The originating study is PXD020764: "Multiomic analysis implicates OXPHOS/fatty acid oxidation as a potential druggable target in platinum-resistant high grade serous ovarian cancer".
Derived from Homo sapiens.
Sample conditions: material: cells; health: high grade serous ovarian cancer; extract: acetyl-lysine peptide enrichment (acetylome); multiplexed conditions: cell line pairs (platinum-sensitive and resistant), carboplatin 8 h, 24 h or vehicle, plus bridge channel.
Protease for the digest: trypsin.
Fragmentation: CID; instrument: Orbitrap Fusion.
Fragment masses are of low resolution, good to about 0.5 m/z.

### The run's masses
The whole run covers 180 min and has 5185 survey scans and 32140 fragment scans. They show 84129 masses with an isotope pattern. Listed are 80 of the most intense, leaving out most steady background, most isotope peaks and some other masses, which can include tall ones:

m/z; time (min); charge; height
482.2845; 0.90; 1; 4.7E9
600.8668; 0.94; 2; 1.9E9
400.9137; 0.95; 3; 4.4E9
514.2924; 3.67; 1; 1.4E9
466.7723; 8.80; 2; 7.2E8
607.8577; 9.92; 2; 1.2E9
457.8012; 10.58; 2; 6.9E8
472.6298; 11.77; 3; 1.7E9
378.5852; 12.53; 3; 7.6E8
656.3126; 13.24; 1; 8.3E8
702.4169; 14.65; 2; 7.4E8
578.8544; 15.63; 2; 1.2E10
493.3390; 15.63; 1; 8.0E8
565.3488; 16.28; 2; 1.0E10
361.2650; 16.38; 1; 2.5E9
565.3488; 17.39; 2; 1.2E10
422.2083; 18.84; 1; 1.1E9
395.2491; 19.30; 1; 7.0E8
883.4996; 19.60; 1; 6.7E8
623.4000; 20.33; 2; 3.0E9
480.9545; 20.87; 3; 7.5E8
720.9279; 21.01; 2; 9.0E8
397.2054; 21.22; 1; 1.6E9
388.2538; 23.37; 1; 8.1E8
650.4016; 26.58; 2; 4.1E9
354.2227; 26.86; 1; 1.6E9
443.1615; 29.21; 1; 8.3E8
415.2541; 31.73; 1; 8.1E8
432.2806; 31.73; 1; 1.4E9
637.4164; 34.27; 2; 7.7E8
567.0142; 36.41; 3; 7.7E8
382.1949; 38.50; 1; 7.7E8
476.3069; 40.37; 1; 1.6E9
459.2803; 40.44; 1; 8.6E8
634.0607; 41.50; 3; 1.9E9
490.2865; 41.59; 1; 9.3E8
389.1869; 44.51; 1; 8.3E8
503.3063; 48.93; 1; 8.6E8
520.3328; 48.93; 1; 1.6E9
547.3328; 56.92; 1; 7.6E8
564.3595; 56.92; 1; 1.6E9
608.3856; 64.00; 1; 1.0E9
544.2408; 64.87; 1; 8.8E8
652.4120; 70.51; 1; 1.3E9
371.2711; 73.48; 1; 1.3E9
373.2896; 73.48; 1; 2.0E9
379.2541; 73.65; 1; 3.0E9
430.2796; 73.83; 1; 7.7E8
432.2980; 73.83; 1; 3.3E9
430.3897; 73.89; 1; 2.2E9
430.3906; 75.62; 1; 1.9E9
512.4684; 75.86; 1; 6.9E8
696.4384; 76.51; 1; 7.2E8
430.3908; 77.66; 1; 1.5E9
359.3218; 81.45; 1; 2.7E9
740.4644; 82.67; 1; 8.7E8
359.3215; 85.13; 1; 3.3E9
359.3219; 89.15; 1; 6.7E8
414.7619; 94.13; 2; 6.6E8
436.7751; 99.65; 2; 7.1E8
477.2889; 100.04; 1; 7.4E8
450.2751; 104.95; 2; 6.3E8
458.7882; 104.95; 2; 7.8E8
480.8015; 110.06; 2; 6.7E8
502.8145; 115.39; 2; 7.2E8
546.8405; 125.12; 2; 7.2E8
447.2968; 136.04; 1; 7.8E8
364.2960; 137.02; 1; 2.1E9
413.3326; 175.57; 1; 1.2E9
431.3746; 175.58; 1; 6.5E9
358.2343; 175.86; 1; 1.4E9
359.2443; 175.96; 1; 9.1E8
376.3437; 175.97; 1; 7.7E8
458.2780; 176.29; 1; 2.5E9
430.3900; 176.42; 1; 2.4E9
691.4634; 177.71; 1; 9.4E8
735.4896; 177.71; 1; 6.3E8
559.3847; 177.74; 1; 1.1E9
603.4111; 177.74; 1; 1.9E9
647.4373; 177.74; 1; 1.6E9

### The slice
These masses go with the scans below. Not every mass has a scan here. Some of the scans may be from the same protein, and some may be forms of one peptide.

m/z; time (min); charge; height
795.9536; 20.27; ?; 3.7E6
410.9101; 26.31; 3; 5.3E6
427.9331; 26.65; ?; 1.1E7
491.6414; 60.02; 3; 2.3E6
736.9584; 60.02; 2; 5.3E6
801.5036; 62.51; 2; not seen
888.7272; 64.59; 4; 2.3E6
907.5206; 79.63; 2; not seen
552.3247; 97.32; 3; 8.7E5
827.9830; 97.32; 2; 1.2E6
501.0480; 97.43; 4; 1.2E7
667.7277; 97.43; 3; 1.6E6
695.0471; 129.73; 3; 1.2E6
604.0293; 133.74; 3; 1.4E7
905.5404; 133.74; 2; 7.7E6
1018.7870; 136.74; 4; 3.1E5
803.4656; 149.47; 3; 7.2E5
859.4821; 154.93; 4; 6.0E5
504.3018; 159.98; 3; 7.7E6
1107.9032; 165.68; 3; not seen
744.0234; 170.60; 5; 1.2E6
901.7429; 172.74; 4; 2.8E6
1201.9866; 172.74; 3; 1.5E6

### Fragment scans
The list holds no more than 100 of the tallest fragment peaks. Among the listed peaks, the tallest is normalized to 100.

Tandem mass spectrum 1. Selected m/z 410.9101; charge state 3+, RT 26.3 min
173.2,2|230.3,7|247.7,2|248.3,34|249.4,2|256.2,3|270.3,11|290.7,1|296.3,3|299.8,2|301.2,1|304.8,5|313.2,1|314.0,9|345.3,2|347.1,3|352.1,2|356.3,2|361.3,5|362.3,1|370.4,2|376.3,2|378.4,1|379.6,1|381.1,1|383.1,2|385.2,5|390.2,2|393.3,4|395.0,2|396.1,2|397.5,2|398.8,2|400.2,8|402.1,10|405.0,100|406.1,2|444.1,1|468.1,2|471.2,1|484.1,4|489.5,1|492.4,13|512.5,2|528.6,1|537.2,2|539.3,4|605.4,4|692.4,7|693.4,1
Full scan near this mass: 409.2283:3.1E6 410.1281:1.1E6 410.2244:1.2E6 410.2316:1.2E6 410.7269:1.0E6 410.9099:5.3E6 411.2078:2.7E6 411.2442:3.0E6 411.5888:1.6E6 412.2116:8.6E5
Matched peaks: 345.3 is y2, 492.4 is y3, 605.4 is y4, 692.4 is y5, 402.1 is b2, 539.3 is b3, 270.3 is b3++, 314.0 is b4++, 370.4 is b5++, 405.0 is precursor-H2O+++, 693.4 is y5 13C
Candidates, best first: {"[+229.1629]-TAHSLFK[+42.0106]R": "95%"}
Source protein: Exportin-2 (CSE1L, P55060)

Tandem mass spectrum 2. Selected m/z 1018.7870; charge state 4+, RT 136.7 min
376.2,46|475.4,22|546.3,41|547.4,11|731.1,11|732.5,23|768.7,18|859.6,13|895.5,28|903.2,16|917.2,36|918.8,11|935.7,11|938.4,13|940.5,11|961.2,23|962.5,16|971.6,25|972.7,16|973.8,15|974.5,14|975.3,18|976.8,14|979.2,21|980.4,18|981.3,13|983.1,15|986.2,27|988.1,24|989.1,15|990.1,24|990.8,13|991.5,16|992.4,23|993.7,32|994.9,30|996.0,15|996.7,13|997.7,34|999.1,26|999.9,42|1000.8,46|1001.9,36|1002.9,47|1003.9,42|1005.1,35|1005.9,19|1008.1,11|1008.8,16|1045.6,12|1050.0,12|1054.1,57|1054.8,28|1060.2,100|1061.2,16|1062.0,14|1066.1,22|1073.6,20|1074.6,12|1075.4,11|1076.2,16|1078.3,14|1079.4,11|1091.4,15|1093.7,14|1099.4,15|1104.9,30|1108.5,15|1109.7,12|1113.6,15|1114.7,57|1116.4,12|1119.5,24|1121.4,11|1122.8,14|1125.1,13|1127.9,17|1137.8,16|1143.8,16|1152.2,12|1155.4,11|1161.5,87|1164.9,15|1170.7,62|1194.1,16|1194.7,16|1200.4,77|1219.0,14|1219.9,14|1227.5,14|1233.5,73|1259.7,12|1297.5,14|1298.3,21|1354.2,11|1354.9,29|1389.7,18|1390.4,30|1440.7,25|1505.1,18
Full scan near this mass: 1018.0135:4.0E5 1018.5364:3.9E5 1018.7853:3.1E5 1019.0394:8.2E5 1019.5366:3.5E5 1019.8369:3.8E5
Matched peaks: 376.2 is y1, 475.4 is y2, 546.3 is y3, 732.5 is y5, 895.5 is y6, 938.4 is b6, 940.5 is b14++, 1054.1 is b16++, 1104.9 is b17++, 1161.5 is b18++, 1297.5 is b21++, 1354.2 is b22++, 1389.7 is b23++, 1060.2 is b26+++, 547.4 is y3 13C
Candidates, best first: {"[+229.1629]-YFDLGLPNRDQTDDQVTIDSALATQK[+42.0106]YSVAVK[+229.1629]": "99%"}
Source protein: Isocitrate dehydrogenase [NADP], mitochondrial (IDH2, P48735)

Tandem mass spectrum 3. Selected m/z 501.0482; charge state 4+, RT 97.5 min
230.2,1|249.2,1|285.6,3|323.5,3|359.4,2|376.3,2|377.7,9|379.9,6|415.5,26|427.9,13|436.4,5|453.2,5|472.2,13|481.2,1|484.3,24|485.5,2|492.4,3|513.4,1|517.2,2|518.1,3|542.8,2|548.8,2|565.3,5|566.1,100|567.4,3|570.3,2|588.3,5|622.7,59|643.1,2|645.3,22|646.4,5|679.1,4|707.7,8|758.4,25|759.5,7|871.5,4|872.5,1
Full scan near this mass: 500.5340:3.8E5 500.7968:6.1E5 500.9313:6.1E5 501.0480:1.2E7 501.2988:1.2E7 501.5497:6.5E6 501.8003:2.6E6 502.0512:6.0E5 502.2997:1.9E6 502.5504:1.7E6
Matched peaks: 376.3 is y1, 484.3 is y6++, 566.1 is y7++, 377.7 is y7+++, 622.7 is y8++, 415.5 is y8+++, 679.1 is y9++, 472.2 is y10+++, 588.3 is b4, 645.3 is b5, 758.4 is b6, 871.5 is b7, 436.4 is b7++, 646.4 is b5 13C, 759.5 is b6 13C, 872.5 is b7 13C
Candidates, best first: {"[+229.1629]-LSSAGLIYLHFGHK[+229.1629]": "99%"}
Source protein: MYG1 exonuclease (MYG1, Q9HB07)

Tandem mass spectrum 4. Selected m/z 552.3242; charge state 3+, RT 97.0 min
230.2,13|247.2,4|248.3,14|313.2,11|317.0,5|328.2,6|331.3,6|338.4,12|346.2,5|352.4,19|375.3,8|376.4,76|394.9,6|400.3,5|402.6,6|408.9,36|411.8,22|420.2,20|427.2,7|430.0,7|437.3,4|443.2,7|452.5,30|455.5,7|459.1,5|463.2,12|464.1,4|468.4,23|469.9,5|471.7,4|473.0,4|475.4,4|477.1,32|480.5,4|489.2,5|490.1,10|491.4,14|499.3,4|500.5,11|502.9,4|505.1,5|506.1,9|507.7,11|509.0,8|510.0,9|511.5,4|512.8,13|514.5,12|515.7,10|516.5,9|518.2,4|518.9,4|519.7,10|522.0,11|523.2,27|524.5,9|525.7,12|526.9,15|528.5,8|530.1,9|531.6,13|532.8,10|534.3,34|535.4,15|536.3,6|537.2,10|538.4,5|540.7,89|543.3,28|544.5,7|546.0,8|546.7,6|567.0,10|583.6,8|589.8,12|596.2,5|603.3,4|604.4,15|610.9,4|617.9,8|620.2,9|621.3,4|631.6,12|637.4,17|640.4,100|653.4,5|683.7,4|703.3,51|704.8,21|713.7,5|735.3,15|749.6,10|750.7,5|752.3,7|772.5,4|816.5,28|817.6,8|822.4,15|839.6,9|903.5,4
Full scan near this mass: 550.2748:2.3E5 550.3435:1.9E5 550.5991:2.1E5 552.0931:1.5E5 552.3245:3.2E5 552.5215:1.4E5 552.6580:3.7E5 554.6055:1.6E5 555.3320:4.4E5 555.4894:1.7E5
Matched peaks: 376.4 is y1, 523.2 is y2, 637.4 is y3, 752.3 is y4, 839.6 is y5, 420.2 is y5++, 477.1 is y6++, 400.3 is b1, 604.4 is b3, 703.3 is b4, 352.4 is b4++, 816.5 is b5, 408.9 is b5++, 903.5 is b6, 452.5 is b6++, 510.0 is b7++, 567.0 is b8++, 640.4 is b9++, 735.3 is y4-NH3, 817.6 is b5 13C
Candidates, best first: {"[+229.1629]-K[+42.0106]FGVLSDNFK[+229.1629]": "99%"}
Source protein: Amidophosphoribosyltransferase (PPAT, Q06203)

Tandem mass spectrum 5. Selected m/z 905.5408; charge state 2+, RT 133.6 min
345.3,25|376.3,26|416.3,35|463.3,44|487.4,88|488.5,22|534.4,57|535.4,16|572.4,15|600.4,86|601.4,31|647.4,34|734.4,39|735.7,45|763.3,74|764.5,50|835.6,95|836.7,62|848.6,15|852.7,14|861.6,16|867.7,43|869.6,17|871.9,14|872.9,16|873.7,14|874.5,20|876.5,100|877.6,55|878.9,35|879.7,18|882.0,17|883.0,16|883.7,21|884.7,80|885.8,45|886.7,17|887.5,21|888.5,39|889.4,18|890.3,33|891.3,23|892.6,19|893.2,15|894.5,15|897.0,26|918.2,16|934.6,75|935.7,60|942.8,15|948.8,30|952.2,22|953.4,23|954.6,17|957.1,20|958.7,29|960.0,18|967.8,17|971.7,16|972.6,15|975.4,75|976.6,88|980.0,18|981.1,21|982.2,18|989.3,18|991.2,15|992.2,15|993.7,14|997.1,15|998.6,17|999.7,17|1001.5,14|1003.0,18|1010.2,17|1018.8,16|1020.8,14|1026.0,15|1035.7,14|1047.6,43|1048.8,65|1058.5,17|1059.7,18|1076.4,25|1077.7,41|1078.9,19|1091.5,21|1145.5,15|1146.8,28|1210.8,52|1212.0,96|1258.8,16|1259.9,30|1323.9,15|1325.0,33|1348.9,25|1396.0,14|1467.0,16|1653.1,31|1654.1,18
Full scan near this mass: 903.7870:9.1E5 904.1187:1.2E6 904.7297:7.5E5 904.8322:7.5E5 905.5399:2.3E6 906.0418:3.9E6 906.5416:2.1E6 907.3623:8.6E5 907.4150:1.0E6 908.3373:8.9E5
Matched peaks: 376.3 is y1, 463.3 is y2, 534.4 is y3, 647.4 is y4, 734.4 is y5, 835.6 is y6, 934.6 is y7, 1047.6 is y8, 1210.8 is y9, 1323.9 is y10, 345.3 is b1, 416.3 is b2, 487.4 is b3, 600.4 is b4, 763.3 is b5, 876.5 is b6, 1058.5 is b8-H2O, 1258.8 is b10-H2O, 572.4 is a4, 488.5 is b3 13C, 535.4 is y3 13C, 601.4 is b4 13C, 836.7 is y6 13C, 877.6 is b6 13C
Candidates, best first: {"[+229.1629]-DAAIYLVTSLASK[+229.1629]": "99%"}
Source protein: Exportin-2 (CSE1L, P55060)

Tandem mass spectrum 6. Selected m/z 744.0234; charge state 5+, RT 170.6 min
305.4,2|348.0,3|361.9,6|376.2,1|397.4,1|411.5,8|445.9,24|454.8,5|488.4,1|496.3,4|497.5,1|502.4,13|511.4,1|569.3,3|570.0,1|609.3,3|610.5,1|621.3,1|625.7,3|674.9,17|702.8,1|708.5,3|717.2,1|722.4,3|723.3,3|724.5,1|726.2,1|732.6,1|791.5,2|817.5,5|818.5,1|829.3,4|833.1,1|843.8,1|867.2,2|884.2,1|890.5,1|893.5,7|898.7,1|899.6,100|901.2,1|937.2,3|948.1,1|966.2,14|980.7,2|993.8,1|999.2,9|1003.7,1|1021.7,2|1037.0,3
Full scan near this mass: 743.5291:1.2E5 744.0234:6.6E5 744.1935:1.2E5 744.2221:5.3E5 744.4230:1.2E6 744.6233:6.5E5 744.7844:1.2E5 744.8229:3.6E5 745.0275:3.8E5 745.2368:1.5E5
Matched peaks: 791.5 is y21+++, 829.3 is y22+++, 899.6 is y24+++, 966.2 is y26+++, 999.2 is y27+++, 496.3 is b2, 609.3 is b3, 722.4 is b4, 361.9 is b4++, 411.5 is b5++, 454.8 is b6++, 445.9 is b6-H2O++, 502.4 is b7-H2O++, 674.9 is b16+++ or y12-H2O++, 497.5 is b2 13C
Candidates, best first: {"[+229.1629]-EHLLVSIPLLINHLQAESIVVHTYAAHALER": "99%"}
Source protein: Exportin-2 (CSE1L, P55060)

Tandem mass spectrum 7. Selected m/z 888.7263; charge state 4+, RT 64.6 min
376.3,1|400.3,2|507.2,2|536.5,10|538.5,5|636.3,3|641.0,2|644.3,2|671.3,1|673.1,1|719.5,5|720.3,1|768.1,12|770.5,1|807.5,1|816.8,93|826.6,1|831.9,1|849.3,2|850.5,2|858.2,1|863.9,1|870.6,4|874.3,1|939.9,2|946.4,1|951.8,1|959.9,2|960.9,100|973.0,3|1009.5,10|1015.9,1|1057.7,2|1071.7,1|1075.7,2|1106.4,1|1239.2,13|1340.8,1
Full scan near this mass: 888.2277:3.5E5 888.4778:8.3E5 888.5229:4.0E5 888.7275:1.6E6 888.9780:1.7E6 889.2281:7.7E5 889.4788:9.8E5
Matched peaks: 636.3 is y3, 850.5 is y5, 1075.7 is y7, 538.5 is y7++, 719.5 is y11++, 768.1 is y12++, 816.8 is y13++, 536.5 is b6++, 960.9 is b15++, 1009.5 is y16++ or b16++
Candidates, best first: {"[+229.1629]-GADK[+42.0106]AK[+229.1629]PPPGGGEQEPPPPPAPQDVEMK[+229.1629] as its M+1 isotope": "90%", "[+229.1629]-GADK[+42.0106]AK[+229.1629]PPPGGGEQ[+0.9840]EPPPPPAPQDVEMK[+229.1629]": "5%"}
Either deamidation, or the instrument picked a heavier isotope.
Source protein: 26S proteasome non-ATPase regulatory subunit 3 (PSMD3, O43242)

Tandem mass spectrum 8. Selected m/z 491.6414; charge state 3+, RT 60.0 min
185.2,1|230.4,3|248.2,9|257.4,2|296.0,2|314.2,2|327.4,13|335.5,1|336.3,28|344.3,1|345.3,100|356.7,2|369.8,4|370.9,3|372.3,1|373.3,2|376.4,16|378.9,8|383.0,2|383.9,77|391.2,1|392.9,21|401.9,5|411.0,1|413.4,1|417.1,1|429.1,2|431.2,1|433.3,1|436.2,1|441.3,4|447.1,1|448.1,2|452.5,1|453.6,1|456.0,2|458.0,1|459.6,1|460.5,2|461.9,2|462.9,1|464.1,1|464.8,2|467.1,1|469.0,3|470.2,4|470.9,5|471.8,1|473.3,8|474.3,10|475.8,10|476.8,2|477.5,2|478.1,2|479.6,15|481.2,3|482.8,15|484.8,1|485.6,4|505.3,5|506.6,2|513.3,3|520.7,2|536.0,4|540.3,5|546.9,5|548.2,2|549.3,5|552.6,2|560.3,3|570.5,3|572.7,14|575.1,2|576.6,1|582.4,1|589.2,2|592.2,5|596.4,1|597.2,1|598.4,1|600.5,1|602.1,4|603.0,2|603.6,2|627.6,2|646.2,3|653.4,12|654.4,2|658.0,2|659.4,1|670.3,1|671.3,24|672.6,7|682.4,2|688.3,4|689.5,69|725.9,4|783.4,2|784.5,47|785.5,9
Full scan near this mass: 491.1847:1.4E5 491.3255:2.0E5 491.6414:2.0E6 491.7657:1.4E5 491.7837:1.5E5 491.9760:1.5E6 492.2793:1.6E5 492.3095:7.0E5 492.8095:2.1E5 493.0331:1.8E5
Matched peaks: 376.4 is y1, 505.3 is y2, 592.2 is y3, 689.5 is y4, 345.3 is y4++, 401.9 is y5++, 784.5 is b5, 441.3 is b6++, 549.3 is b8++, 653.4 is b4-H2O, 327.4 is b4-H2O++, 383.9 is b5-H2O++, 475.8 is b7-H2O++, 336.3 is b4++ or y4-H2O++, 392.9 is b5++ or y5-H2O++, 654.4 is b4-H2O 13C, 785.5 is b5 13C
Candidates, best first: {"[+229.1629]-IGK[+42.0106]TLPSEK[+229.1629]": "98%"}
Source protein: Zinc finger protein 638 (ZNF638, Q14966)

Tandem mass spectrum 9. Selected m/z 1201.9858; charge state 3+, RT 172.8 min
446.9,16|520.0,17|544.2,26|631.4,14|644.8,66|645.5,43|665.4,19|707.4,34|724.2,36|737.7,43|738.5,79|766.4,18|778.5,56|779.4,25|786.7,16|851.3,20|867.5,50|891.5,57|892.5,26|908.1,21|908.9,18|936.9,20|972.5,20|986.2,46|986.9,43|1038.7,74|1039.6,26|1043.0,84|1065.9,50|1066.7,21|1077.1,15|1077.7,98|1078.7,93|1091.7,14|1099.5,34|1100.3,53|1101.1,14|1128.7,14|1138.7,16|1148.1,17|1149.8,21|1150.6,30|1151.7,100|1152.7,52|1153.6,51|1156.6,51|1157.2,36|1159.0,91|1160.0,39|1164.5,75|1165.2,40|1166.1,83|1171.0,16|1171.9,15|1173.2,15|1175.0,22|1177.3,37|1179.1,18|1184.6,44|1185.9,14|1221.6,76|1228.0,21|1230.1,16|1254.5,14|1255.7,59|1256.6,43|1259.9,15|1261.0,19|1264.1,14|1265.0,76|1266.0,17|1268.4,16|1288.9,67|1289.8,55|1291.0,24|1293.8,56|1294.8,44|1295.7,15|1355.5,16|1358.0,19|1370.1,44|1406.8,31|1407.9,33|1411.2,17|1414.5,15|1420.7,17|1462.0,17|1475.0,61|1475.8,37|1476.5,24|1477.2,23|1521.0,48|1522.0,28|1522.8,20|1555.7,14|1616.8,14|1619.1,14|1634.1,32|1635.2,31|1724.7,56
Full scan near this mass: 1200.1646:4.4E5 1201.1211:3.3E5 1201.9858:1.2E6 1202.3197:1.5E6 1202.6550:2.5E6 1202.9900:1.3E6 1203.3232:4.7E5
Matched peaks: 665.4 is y4, 766.4 is y5, 867.5 is y6, 1077.7 is y8, 1293.8 is y10, 1406.8 is y11, 1521.0 is y12, 1634.1 is y13, 1065.9 is y18++, 1159.0 is y19++, 544.2 is b4, 707.4 is b5, 778.5 is b6, 891.5 is b7, 1038.7 is b8, 520.0 is b8++, 1151.7 is b9, 1288.9 is b10, 1475.0 is b11, 786.7 is b12++, 851.3 is b13++, 908.1 is b14++, 986.2 is b16++, 1043.0 is b17++, 1099.5 is b18++, 1156.6 is b19++, 1264.1 is b21++, 1149.8 is y19-H2O++, 779.4 is b6 13C, 892.5 is b7 13C, 1039.6 is b8 13C, 1152.7 is b9 13C, 1289.8 is b10 13C, 1294.8 is y10 13C, 1407.9 is y11 13C, 1475.8 is b11 13C, 1522.0 is y12 13C, 1635.2 is y13 13C
Candidates, best first: {"[+229.1629]-GSAVYAIFLHWPENGVLNLESPITTSTTK[+229.1629]": "99%"}
Source protein: Tissue alpha-L-fucosidase (FUCA1, P04066)

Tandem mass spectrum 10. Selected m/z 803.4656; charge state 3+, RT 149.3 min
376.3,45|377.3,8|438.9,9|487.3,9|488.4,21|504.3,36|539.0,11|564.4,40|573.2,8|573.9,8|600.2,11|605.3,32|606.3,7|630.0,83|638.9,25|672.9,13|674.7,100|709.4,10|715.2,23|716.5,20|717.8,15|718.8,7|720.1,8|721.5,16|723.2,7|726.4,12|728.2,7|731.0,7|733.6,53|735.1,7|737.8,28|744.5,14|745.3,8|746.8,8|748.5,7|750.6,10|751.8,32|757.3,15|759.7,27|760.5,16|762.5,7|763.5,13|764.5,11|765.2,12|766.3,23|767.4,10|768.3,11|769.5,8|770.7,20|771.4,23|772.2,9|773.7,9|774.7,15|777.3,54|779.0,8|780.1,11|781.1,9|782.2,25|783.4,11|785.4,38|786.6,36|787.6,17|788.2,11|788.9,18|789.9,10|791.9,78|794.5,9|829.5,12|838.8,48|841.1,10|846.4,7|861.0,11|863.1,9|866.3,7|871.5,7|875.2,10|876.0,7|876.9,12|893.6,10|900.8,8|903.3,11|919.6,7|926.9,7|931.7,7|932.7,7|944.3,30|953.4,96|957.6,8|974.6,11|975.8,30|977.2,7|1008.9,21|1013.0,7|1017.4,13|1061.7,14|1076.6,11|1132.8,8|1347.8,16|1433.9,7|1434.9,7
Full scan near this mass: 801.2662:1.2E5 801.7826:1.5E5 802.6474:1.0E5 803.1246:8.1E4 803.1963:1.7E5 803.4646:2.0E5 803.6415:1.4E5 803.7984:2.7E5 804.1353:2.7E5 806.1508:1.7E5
Relative to scan 5, this peptide measures about 598.31 Da heavier. The peaks in common include scan 5's b3, b4, b5 and y1. Shifted by that mass: scan 5's y2 to 1061.7 (y7 here), y3 to 1132.8 (y8 here), y6 to 1433.9 (y11 here).
Matched peaks: 376.3 is y1, 504.3 is y2, 605.3 is y3, 733.6 is y4, 974.6 is y6, 1061.7 is y7, 1132.8 is y8, 1433.9 is y11, 487.3 is b3, 600.2 is b4, 763.5 is b5, 975.8 is b7, 1076.6 is b8, 638.9 is b10++, 1347.8 is b11, 674.7 is b11++, 838.8 is b14++, 953.4 is b16++, 1017.4 is b17++, 716.5 is y4-NH3, 630.0 is b10-H2O++, 893.6 is b15-H2O++, 717.8 is y11++ or b12++, 957.6 is b7-H2O or y6-NH3, 377.3 is y1 13C, 606.3 is y3 13C
Candidates, best first: {"[+229.1629]-DAAIYLVTSLASK[+42.0106]AQTQK[+229.1629]": "99%"}
Source protein: Exportin-2 (CSE1L, P55060)

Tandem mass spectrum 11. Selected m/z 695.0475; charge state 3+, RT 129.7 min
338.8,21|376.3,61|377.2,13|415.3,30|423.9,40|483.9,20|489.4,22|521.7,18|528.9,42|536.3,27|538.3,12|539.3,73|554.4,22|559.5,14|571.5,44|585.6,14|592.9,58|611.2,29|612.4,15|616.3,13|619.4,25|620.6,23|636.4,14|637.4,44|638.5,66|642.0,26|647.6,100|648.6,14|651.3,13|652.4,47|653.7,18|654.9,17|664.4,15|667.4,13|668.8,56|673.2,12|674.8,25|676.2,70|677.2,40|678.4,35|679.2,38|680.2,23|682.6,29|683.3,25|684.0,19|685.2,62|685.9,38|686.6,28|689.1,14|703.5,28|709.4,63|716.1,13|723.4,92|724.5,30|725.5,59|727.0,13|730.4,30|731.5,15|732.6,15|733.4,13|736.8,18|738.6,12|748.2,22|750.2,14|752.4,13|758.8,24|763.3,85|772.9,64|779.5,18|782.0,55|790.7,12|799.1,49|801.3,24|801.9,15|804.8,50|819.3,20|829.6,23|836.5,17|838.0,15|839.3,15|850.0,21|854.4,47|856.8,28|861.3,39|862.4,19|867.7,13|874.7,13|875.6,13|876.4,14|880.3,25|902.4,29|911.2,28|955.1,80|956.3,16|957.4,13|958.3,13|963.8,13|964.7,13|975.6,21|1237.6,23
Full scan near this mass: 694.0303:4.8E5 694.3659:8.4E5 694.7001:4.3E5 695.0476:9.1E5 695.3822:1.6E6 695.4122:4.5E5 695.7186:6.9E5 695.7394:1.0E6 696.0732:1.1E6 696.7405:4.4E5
Matched peaks: 376.3 is y1, 539.3 is y2, 423.9 is y4++, 975.6 is b6, 1237.6 is b8, 619.4 is b8++, 772.9 is b10++, 854.4 is b11++, 676.2 is y3 or y8++, 377.2 is y1 13C
Candidates, best first: {"[+229.1629]-DIFQEIFDK[+42.0106]HYK[+229.1629]": "99%"}
Source protein: Isocitrate dehydrogenase [NADP], mitochondrial (IDH2, P48735)

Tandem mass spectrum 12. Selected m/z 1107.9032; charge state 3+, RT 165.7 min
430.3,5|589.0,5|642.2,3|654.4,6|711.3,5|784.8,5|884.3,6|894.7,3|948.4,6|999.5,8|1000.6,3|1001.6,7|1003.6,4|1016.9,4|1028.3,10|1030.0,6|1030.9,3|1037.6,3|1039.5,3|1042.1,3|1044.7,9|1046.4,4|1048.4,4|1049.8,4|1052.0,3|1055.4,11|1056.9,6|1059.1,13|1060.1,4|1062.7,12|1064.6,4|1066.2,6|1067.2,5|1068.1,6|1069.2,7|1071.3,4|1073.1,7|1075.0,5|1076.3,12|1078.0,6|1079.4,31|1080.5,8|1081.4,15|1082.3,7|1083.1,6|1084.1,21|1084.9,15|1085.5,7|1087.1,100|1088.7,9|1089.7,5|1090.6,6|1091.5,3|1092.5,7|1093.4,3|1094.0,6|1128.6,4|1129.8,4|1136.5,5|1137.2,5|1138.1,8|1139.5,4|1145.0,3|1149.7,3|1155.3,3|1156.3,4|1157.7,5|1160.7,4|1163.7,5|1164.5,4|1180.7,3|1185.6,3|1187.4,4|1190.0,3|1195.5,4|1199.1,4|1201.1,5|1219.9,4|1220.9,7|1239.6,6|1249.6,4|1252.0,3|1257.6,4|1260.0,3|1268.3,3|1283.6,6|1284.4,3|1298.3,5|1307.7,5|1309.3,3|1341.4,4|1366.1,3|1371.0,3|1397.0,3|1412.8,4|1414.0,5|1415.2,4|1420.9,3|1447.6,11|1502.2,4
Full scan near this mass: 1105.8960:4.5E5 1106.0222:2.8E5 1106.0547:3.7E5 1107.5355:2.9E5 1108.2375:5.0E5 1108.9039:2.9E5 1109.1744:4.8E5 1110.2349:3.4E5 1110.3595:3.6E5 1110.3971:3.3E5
Matched peaks: 430.3 is y4, 999.5 is y9, 1136.5 is y10, 1249.6 is y11, 1412.8 is y12, 1307.7 is b10, 1420.9 is b11, 1055.4 is y19-H2O++, 1028.3 is b17-H2O++, 1000.6 is y9 13C
Candidates, best first: {"[+229.1629]-SVDVTNTTFLLM[+15.9949]AASIYLHDQNPDAALR": "90%"}
Source protein: Coatomer subunit epsilon (COPE, O14579)

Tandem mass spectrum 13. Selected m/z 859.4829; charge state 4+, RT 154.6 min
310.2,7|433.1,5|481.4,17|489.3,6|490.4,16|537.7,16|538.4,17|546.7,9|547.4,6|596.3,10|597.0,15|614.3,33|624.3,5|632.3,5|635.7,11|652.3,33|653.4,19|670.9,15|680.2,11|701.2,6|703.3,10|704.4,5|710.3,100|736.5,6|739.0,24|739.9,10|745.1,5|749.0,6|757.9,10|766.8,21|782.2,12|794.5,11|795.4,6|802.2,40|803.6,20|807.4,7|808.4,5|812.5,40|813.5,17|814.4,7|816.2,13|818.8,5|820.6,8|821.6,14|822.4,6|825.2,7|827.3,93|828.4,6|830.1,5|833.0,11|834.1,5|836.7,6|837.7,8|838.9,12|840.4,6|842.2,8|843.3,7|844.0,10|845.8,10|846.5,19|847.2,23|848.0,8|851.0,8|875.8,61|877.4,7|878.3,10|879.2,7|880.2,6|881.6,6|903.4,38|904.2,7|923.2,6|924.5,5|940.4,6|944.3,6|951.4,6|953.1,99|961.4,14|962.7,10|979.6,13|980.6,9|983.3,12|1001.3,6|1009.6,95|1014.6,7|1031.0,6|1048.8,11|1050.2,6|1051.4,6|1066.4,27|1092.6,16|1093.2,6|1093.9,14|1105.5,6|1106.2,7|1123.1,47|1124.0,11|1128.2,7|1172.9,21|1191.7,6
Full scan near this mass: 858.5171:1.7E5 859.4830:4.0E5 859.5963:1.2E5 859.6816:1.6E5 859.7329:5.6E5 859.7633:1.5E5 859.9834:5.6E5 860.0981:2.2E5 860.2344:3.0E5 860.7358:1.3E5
Matched peaks: 812.5 is y7, 739.0 is y11++, 846.5 is y13++, 903.4 is y14++, 635.7 is y15+++, 1123.1 is y18++, 782.2 is y19+++, 652.3 is b4, 878.3 is b6, 979.6 is b7, 1092.6 is b8, 1191.7 is b9, 816.2 is b13++, 1048.8 is b17++, 961.4 is b7-H2O, 983.3 is y24+++ or b23+++, 813.5 is y7 13C, 879.2 is b6 13C, 980.6 is b7 13C
Candidates, best first: {"[+229.1629]-DSGYPETLVNLIVLSQHLGK[+229.1629]PPEVTNR": "99%"}
Source protein: Coatomer subunit epsilon (COPE, O14579)

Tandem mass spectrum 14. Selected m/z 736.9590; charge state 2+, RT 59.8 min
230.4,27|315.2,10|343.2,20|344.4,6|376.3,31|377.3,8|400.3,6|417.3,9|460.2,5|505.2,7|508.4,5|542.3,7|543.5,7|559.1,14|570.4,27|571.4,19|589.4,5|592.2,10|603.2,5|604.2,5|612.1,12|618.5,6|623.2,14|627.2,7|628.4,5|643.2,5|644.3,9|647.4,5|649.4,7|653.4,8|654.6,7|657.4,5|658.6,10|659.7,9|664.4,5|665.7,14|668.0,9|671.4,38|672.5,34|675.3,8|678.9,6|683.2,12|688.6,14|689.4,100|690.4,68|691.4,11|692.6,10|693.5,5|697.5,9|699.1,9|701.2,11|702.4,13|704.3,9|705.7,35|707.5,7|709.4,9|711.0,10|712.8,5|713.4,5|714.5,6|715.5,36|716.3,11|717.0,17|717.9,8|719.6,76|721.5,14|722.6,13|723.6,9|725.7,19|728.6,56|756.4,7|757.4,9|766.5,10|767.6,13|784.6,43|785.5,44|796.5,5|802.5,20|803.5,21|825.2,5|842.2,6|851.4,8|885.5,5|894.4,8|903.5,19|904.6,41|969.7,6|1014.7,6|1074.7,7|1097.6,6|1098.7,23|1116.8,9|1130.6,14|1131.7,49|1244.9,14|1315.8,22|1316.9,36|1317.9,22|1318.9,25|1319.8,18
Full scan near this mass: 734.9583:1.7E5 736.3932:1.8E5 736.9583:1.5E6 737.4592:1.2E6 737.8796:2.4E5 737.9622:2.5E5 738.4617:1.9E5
The same neutral mass as scan 8, in a different charge state and at about the same time. The peaks in common include that scan's b5, y1, y2 and y4.
Matched peaks: 376.3 is y1, 505.2 is y2, 689.4 is y4, 802.5 is y5, 903.5 is y6, 1130.6 is y8, 343.2 is b1, 400.3 is b2, 570.4 is b3, 671.4 is b4, 784.6 is b5, 1097.6 is b8, 785.5 is y5-NH3, 885.5 is y6-H2O, 653.4 is b4-H2O, 766.5 is b5-H2O, 315.2 is a1, 377.3 is y1 13C
Candidates, best first: {"[+229.1629]-IGK[+42.0106]TLPSEK[+229.1629]": "99%"}
Source protein: Zinc finger protein 638 (ZNF638, Q14966)

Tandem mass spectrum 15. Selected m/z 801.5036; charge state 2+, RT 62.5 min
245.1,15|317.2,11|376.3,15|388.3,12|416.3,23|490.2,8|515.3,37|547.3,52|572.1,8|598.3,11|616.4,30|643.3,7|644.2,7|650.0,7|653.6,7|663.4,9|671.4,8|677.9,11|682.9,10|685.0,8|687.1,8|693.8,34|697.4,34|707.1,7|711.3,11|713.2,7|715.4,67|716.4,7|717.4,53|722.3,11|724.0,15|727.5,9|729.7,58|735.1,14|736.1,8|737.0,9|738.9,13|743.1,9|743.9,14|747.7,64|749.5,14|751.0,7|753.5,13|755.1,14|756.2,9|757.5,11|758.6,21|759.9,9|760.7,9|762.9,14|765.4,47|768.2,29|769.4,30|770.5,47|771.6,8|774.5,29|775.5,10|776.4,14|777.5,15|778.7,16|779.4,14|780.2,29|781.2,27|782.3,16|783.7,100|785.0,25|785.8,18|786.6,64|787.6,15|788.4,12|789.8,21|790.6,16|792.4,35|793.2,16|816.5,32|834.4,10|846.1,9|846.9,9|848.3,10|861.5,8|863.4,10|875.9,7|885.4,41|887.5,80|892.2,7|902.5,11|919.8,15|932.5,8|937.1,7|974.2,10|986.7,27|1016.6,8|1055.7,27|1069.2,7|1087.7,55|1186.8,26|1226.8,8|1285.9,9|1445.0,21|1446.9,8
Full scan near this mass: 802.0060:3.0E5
Matched peaks: 376.3 is y1, 490.2 is y2, 547.3 is y3, 717.4 is y4, 816.5 is y5, 887.5 is y6, 986.7 is y7, 1087.7 is y8, 1186.8 is y9, 1285.9 is y10, 643.3 is y10++, 317.2 is b1, 416.3 is b2, 515.3 is b3, 616.4 is b4, 715.4 is b5, 786.6 is b6, 1055.7 is b8, 1226.8 is b10, 598.3 is b4-H2O, 697.4 is b5-H2O, 388.3 is a2, 792.4 is precursor-H2O++, 716.4 is b5 13C, 787.6 is b6 13C
Candidates, best first: {"[+229.1629]-SVVTVAVK[+42.0106]GNK[+229.1629]": "99%"}
Source protein: Zinc finger protein 638 (ZNF638, Q14966)

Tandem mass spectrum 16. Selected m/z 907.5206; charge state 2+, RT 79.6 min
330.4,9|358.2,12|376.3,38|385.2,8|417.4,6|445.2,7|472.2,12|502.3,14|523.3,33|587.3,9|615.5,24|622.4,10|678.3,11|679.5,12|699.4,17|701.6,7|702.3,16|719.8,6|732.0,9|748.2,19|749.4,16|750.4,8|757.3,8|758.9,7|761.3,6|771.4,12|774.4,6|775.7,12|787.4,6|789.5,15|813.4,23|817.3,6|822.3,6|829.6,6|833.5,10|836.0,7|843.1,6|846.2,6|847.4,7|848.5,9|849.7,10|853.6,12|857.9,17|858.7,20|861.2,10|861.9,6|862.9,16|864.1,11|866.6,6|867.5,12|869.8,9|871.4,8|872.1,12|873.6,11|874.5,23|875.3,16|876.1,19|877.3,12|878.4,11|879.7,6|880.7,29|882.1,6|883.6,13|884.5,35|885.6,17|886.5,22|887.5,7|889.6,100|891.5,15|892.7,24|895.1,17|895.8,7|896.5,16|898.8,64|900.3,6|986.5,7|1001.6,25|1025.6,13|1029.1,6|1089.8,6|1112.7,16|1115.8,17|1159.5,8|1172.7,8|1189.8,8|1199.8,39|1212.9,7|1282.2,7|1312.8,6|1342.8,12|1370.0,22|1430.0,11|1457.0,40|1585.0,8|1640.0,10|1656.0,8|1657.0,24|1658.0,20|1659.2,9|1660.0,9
Matched peaks: 385.2 is y3, 472.2 is y4, 699.4 is y6, 813.4 is y7, 1025.6 is y9, 1112.7 is y10, 1199.8 is y11, 1312.8 is y12, 1370.0 is y13, 1457.0 is y14, 358.2 is b1, 445.2 is b2, 502.3 is b3, 615.5 is b4, 702.3 is b5, 789.5 is b6, 1001.6 is b8, 1115.8 is b9, 1172.7 is b10, 1342.8 is b11, 1430.0 is b12, 1640.0 is b14, 771.4 is b6-H2O, 884.5 is b7-H2O, 330.4 is a1, 417.4 is a2, 898.8 is precursor-H2O++
Candidates, best first: {"[+229.1629]-QSGLSSLVNGK[+42.0106]SPIR": "99%"}
Source protein: E3 ubiquitin-protein ligase TRIM33 (TRIM33, Q9UPN9)

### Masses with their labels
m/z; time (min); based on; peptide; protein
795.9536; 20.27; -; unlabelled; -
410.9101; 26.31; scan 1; [+229.1629]-TAHSLFK[+42.0106]R; CSE1L
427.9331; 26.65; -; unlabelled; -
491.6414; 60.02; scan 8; [+229.1629]-IGK[+42.0106]TLPSEK[+229.1629]; ZNF638
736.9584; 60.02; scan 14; [+229.1629]-IGK[+42.0106]TLPSEK[+229.1629]; ZNF638
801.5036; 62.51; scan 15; [+229.1629]-SVVTVAVK[+42.0106]GNK[+229.1629]; ZNF638
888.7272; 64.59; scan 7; [+229.1629]-GADK[+42.0106]AK[+229.1629]PPPGGGEQEPPPPPAPQDVEMK[+229.1629] as its M+1 isotope; PSMD3
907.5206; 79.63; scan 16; [+229.1629]-QSGLSSLVNGK[+42.0106]SPIR; TRIM33
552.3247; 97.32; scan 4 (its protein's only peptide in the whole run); [+229.1629]-K[+42.0106]FGVLSDNFK[+229.1629]; PPAT (rests on one peptide)
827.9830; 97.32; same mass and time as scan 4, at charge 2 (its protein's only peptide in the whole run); [+229.1629]-K[+42.0106]FGVLSDNFK[+229.1629]; PPAT (rests on one peptide)
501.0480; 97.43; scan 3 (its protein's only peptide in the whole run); [+229.1629]-LSSAGLIYLHFGHK[+229.1629]; MYG1 (rests on one peptide)
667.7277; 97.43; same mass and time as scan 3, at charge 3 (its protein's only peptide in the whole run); [+229.1629]-LSSAGLIYLHFGHK[+229.1629]; MYG1 (rests on one peptide)
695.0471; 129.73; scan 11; [+229.1629]-DIFQEIFDK[+42.0106]HYK[+229.1629]; IDH2
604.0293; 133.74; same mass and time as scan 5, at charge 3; [+229.1629]-DAAIYLVTSLASK[+229.1629]; CSE1L
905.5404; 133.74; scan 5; [+229.1629]-DAAIYLVTSLASK[+229.1629]; CSE1L
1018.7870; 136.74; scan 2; [+229.1629]-YFDLGLPNRDQTDDQVTIDSALATQK[+42.0106]YSVAVK[+229.1629]; IDH2
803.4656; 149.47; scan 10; [+229.1629]-DAAIYLVTSLASK[+42.0106]AQTQK[+229.1629]; CSE1L
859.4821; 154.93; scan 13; [+229.1629]-DSGYPETLVNLIVLSQHLGK[+229.1629]PPEVTNR; COPE
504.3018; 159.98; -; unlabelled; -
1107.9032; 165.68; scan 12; [+229.1629]-SVDVTNTTFLLM[+15.9949]AASIYLHDQNPDAALR; COPE
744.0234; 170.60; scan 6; [+229.1629]-EHLLVSIPLLINHLQAESIVVHTYAAHALER; CSE1L
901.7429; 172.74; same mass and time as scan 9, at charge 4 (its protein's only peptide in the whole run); [+229.1629]-GSAVYAIFLHWPENGVLNLESPITTSTTK[+229.1629]; FUCA1 (rests on one peptide)
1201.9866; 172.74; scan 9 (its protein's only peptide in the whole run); [+229.1629]-GSAVYAIFLHWPENGVLNLESPITTSTTK[+229.1629]; FUCA1 (rests on one peptide)

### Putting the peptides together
- Scans 1, 5, 6 and 10: 4 peptides of Exportin-2 (CSE1L, P55060). These scans cover residues 152-159, 428-445 and 498-528 of its 971 residues.
- Scans 2 and 11: 2 peptides of Isocitrate dehydrogenase [NADP], mitochondrial (IDH2, P48735). These scans cover residues 81-112 and 264-275 of its 452 residues.
- Scans 8, 14 and 15: 2 peptides of Zinc finger protein 638 (ZNF638, Q14966). These scans cover residues 818-828 and 1858-1866 of its 1978 residues.
- Scans 12 and 13: 2 peptides of Coatomer subunit epsilon (COPE, O14579). These scans cover residues 111-138 and 246-272 of its 308 residues.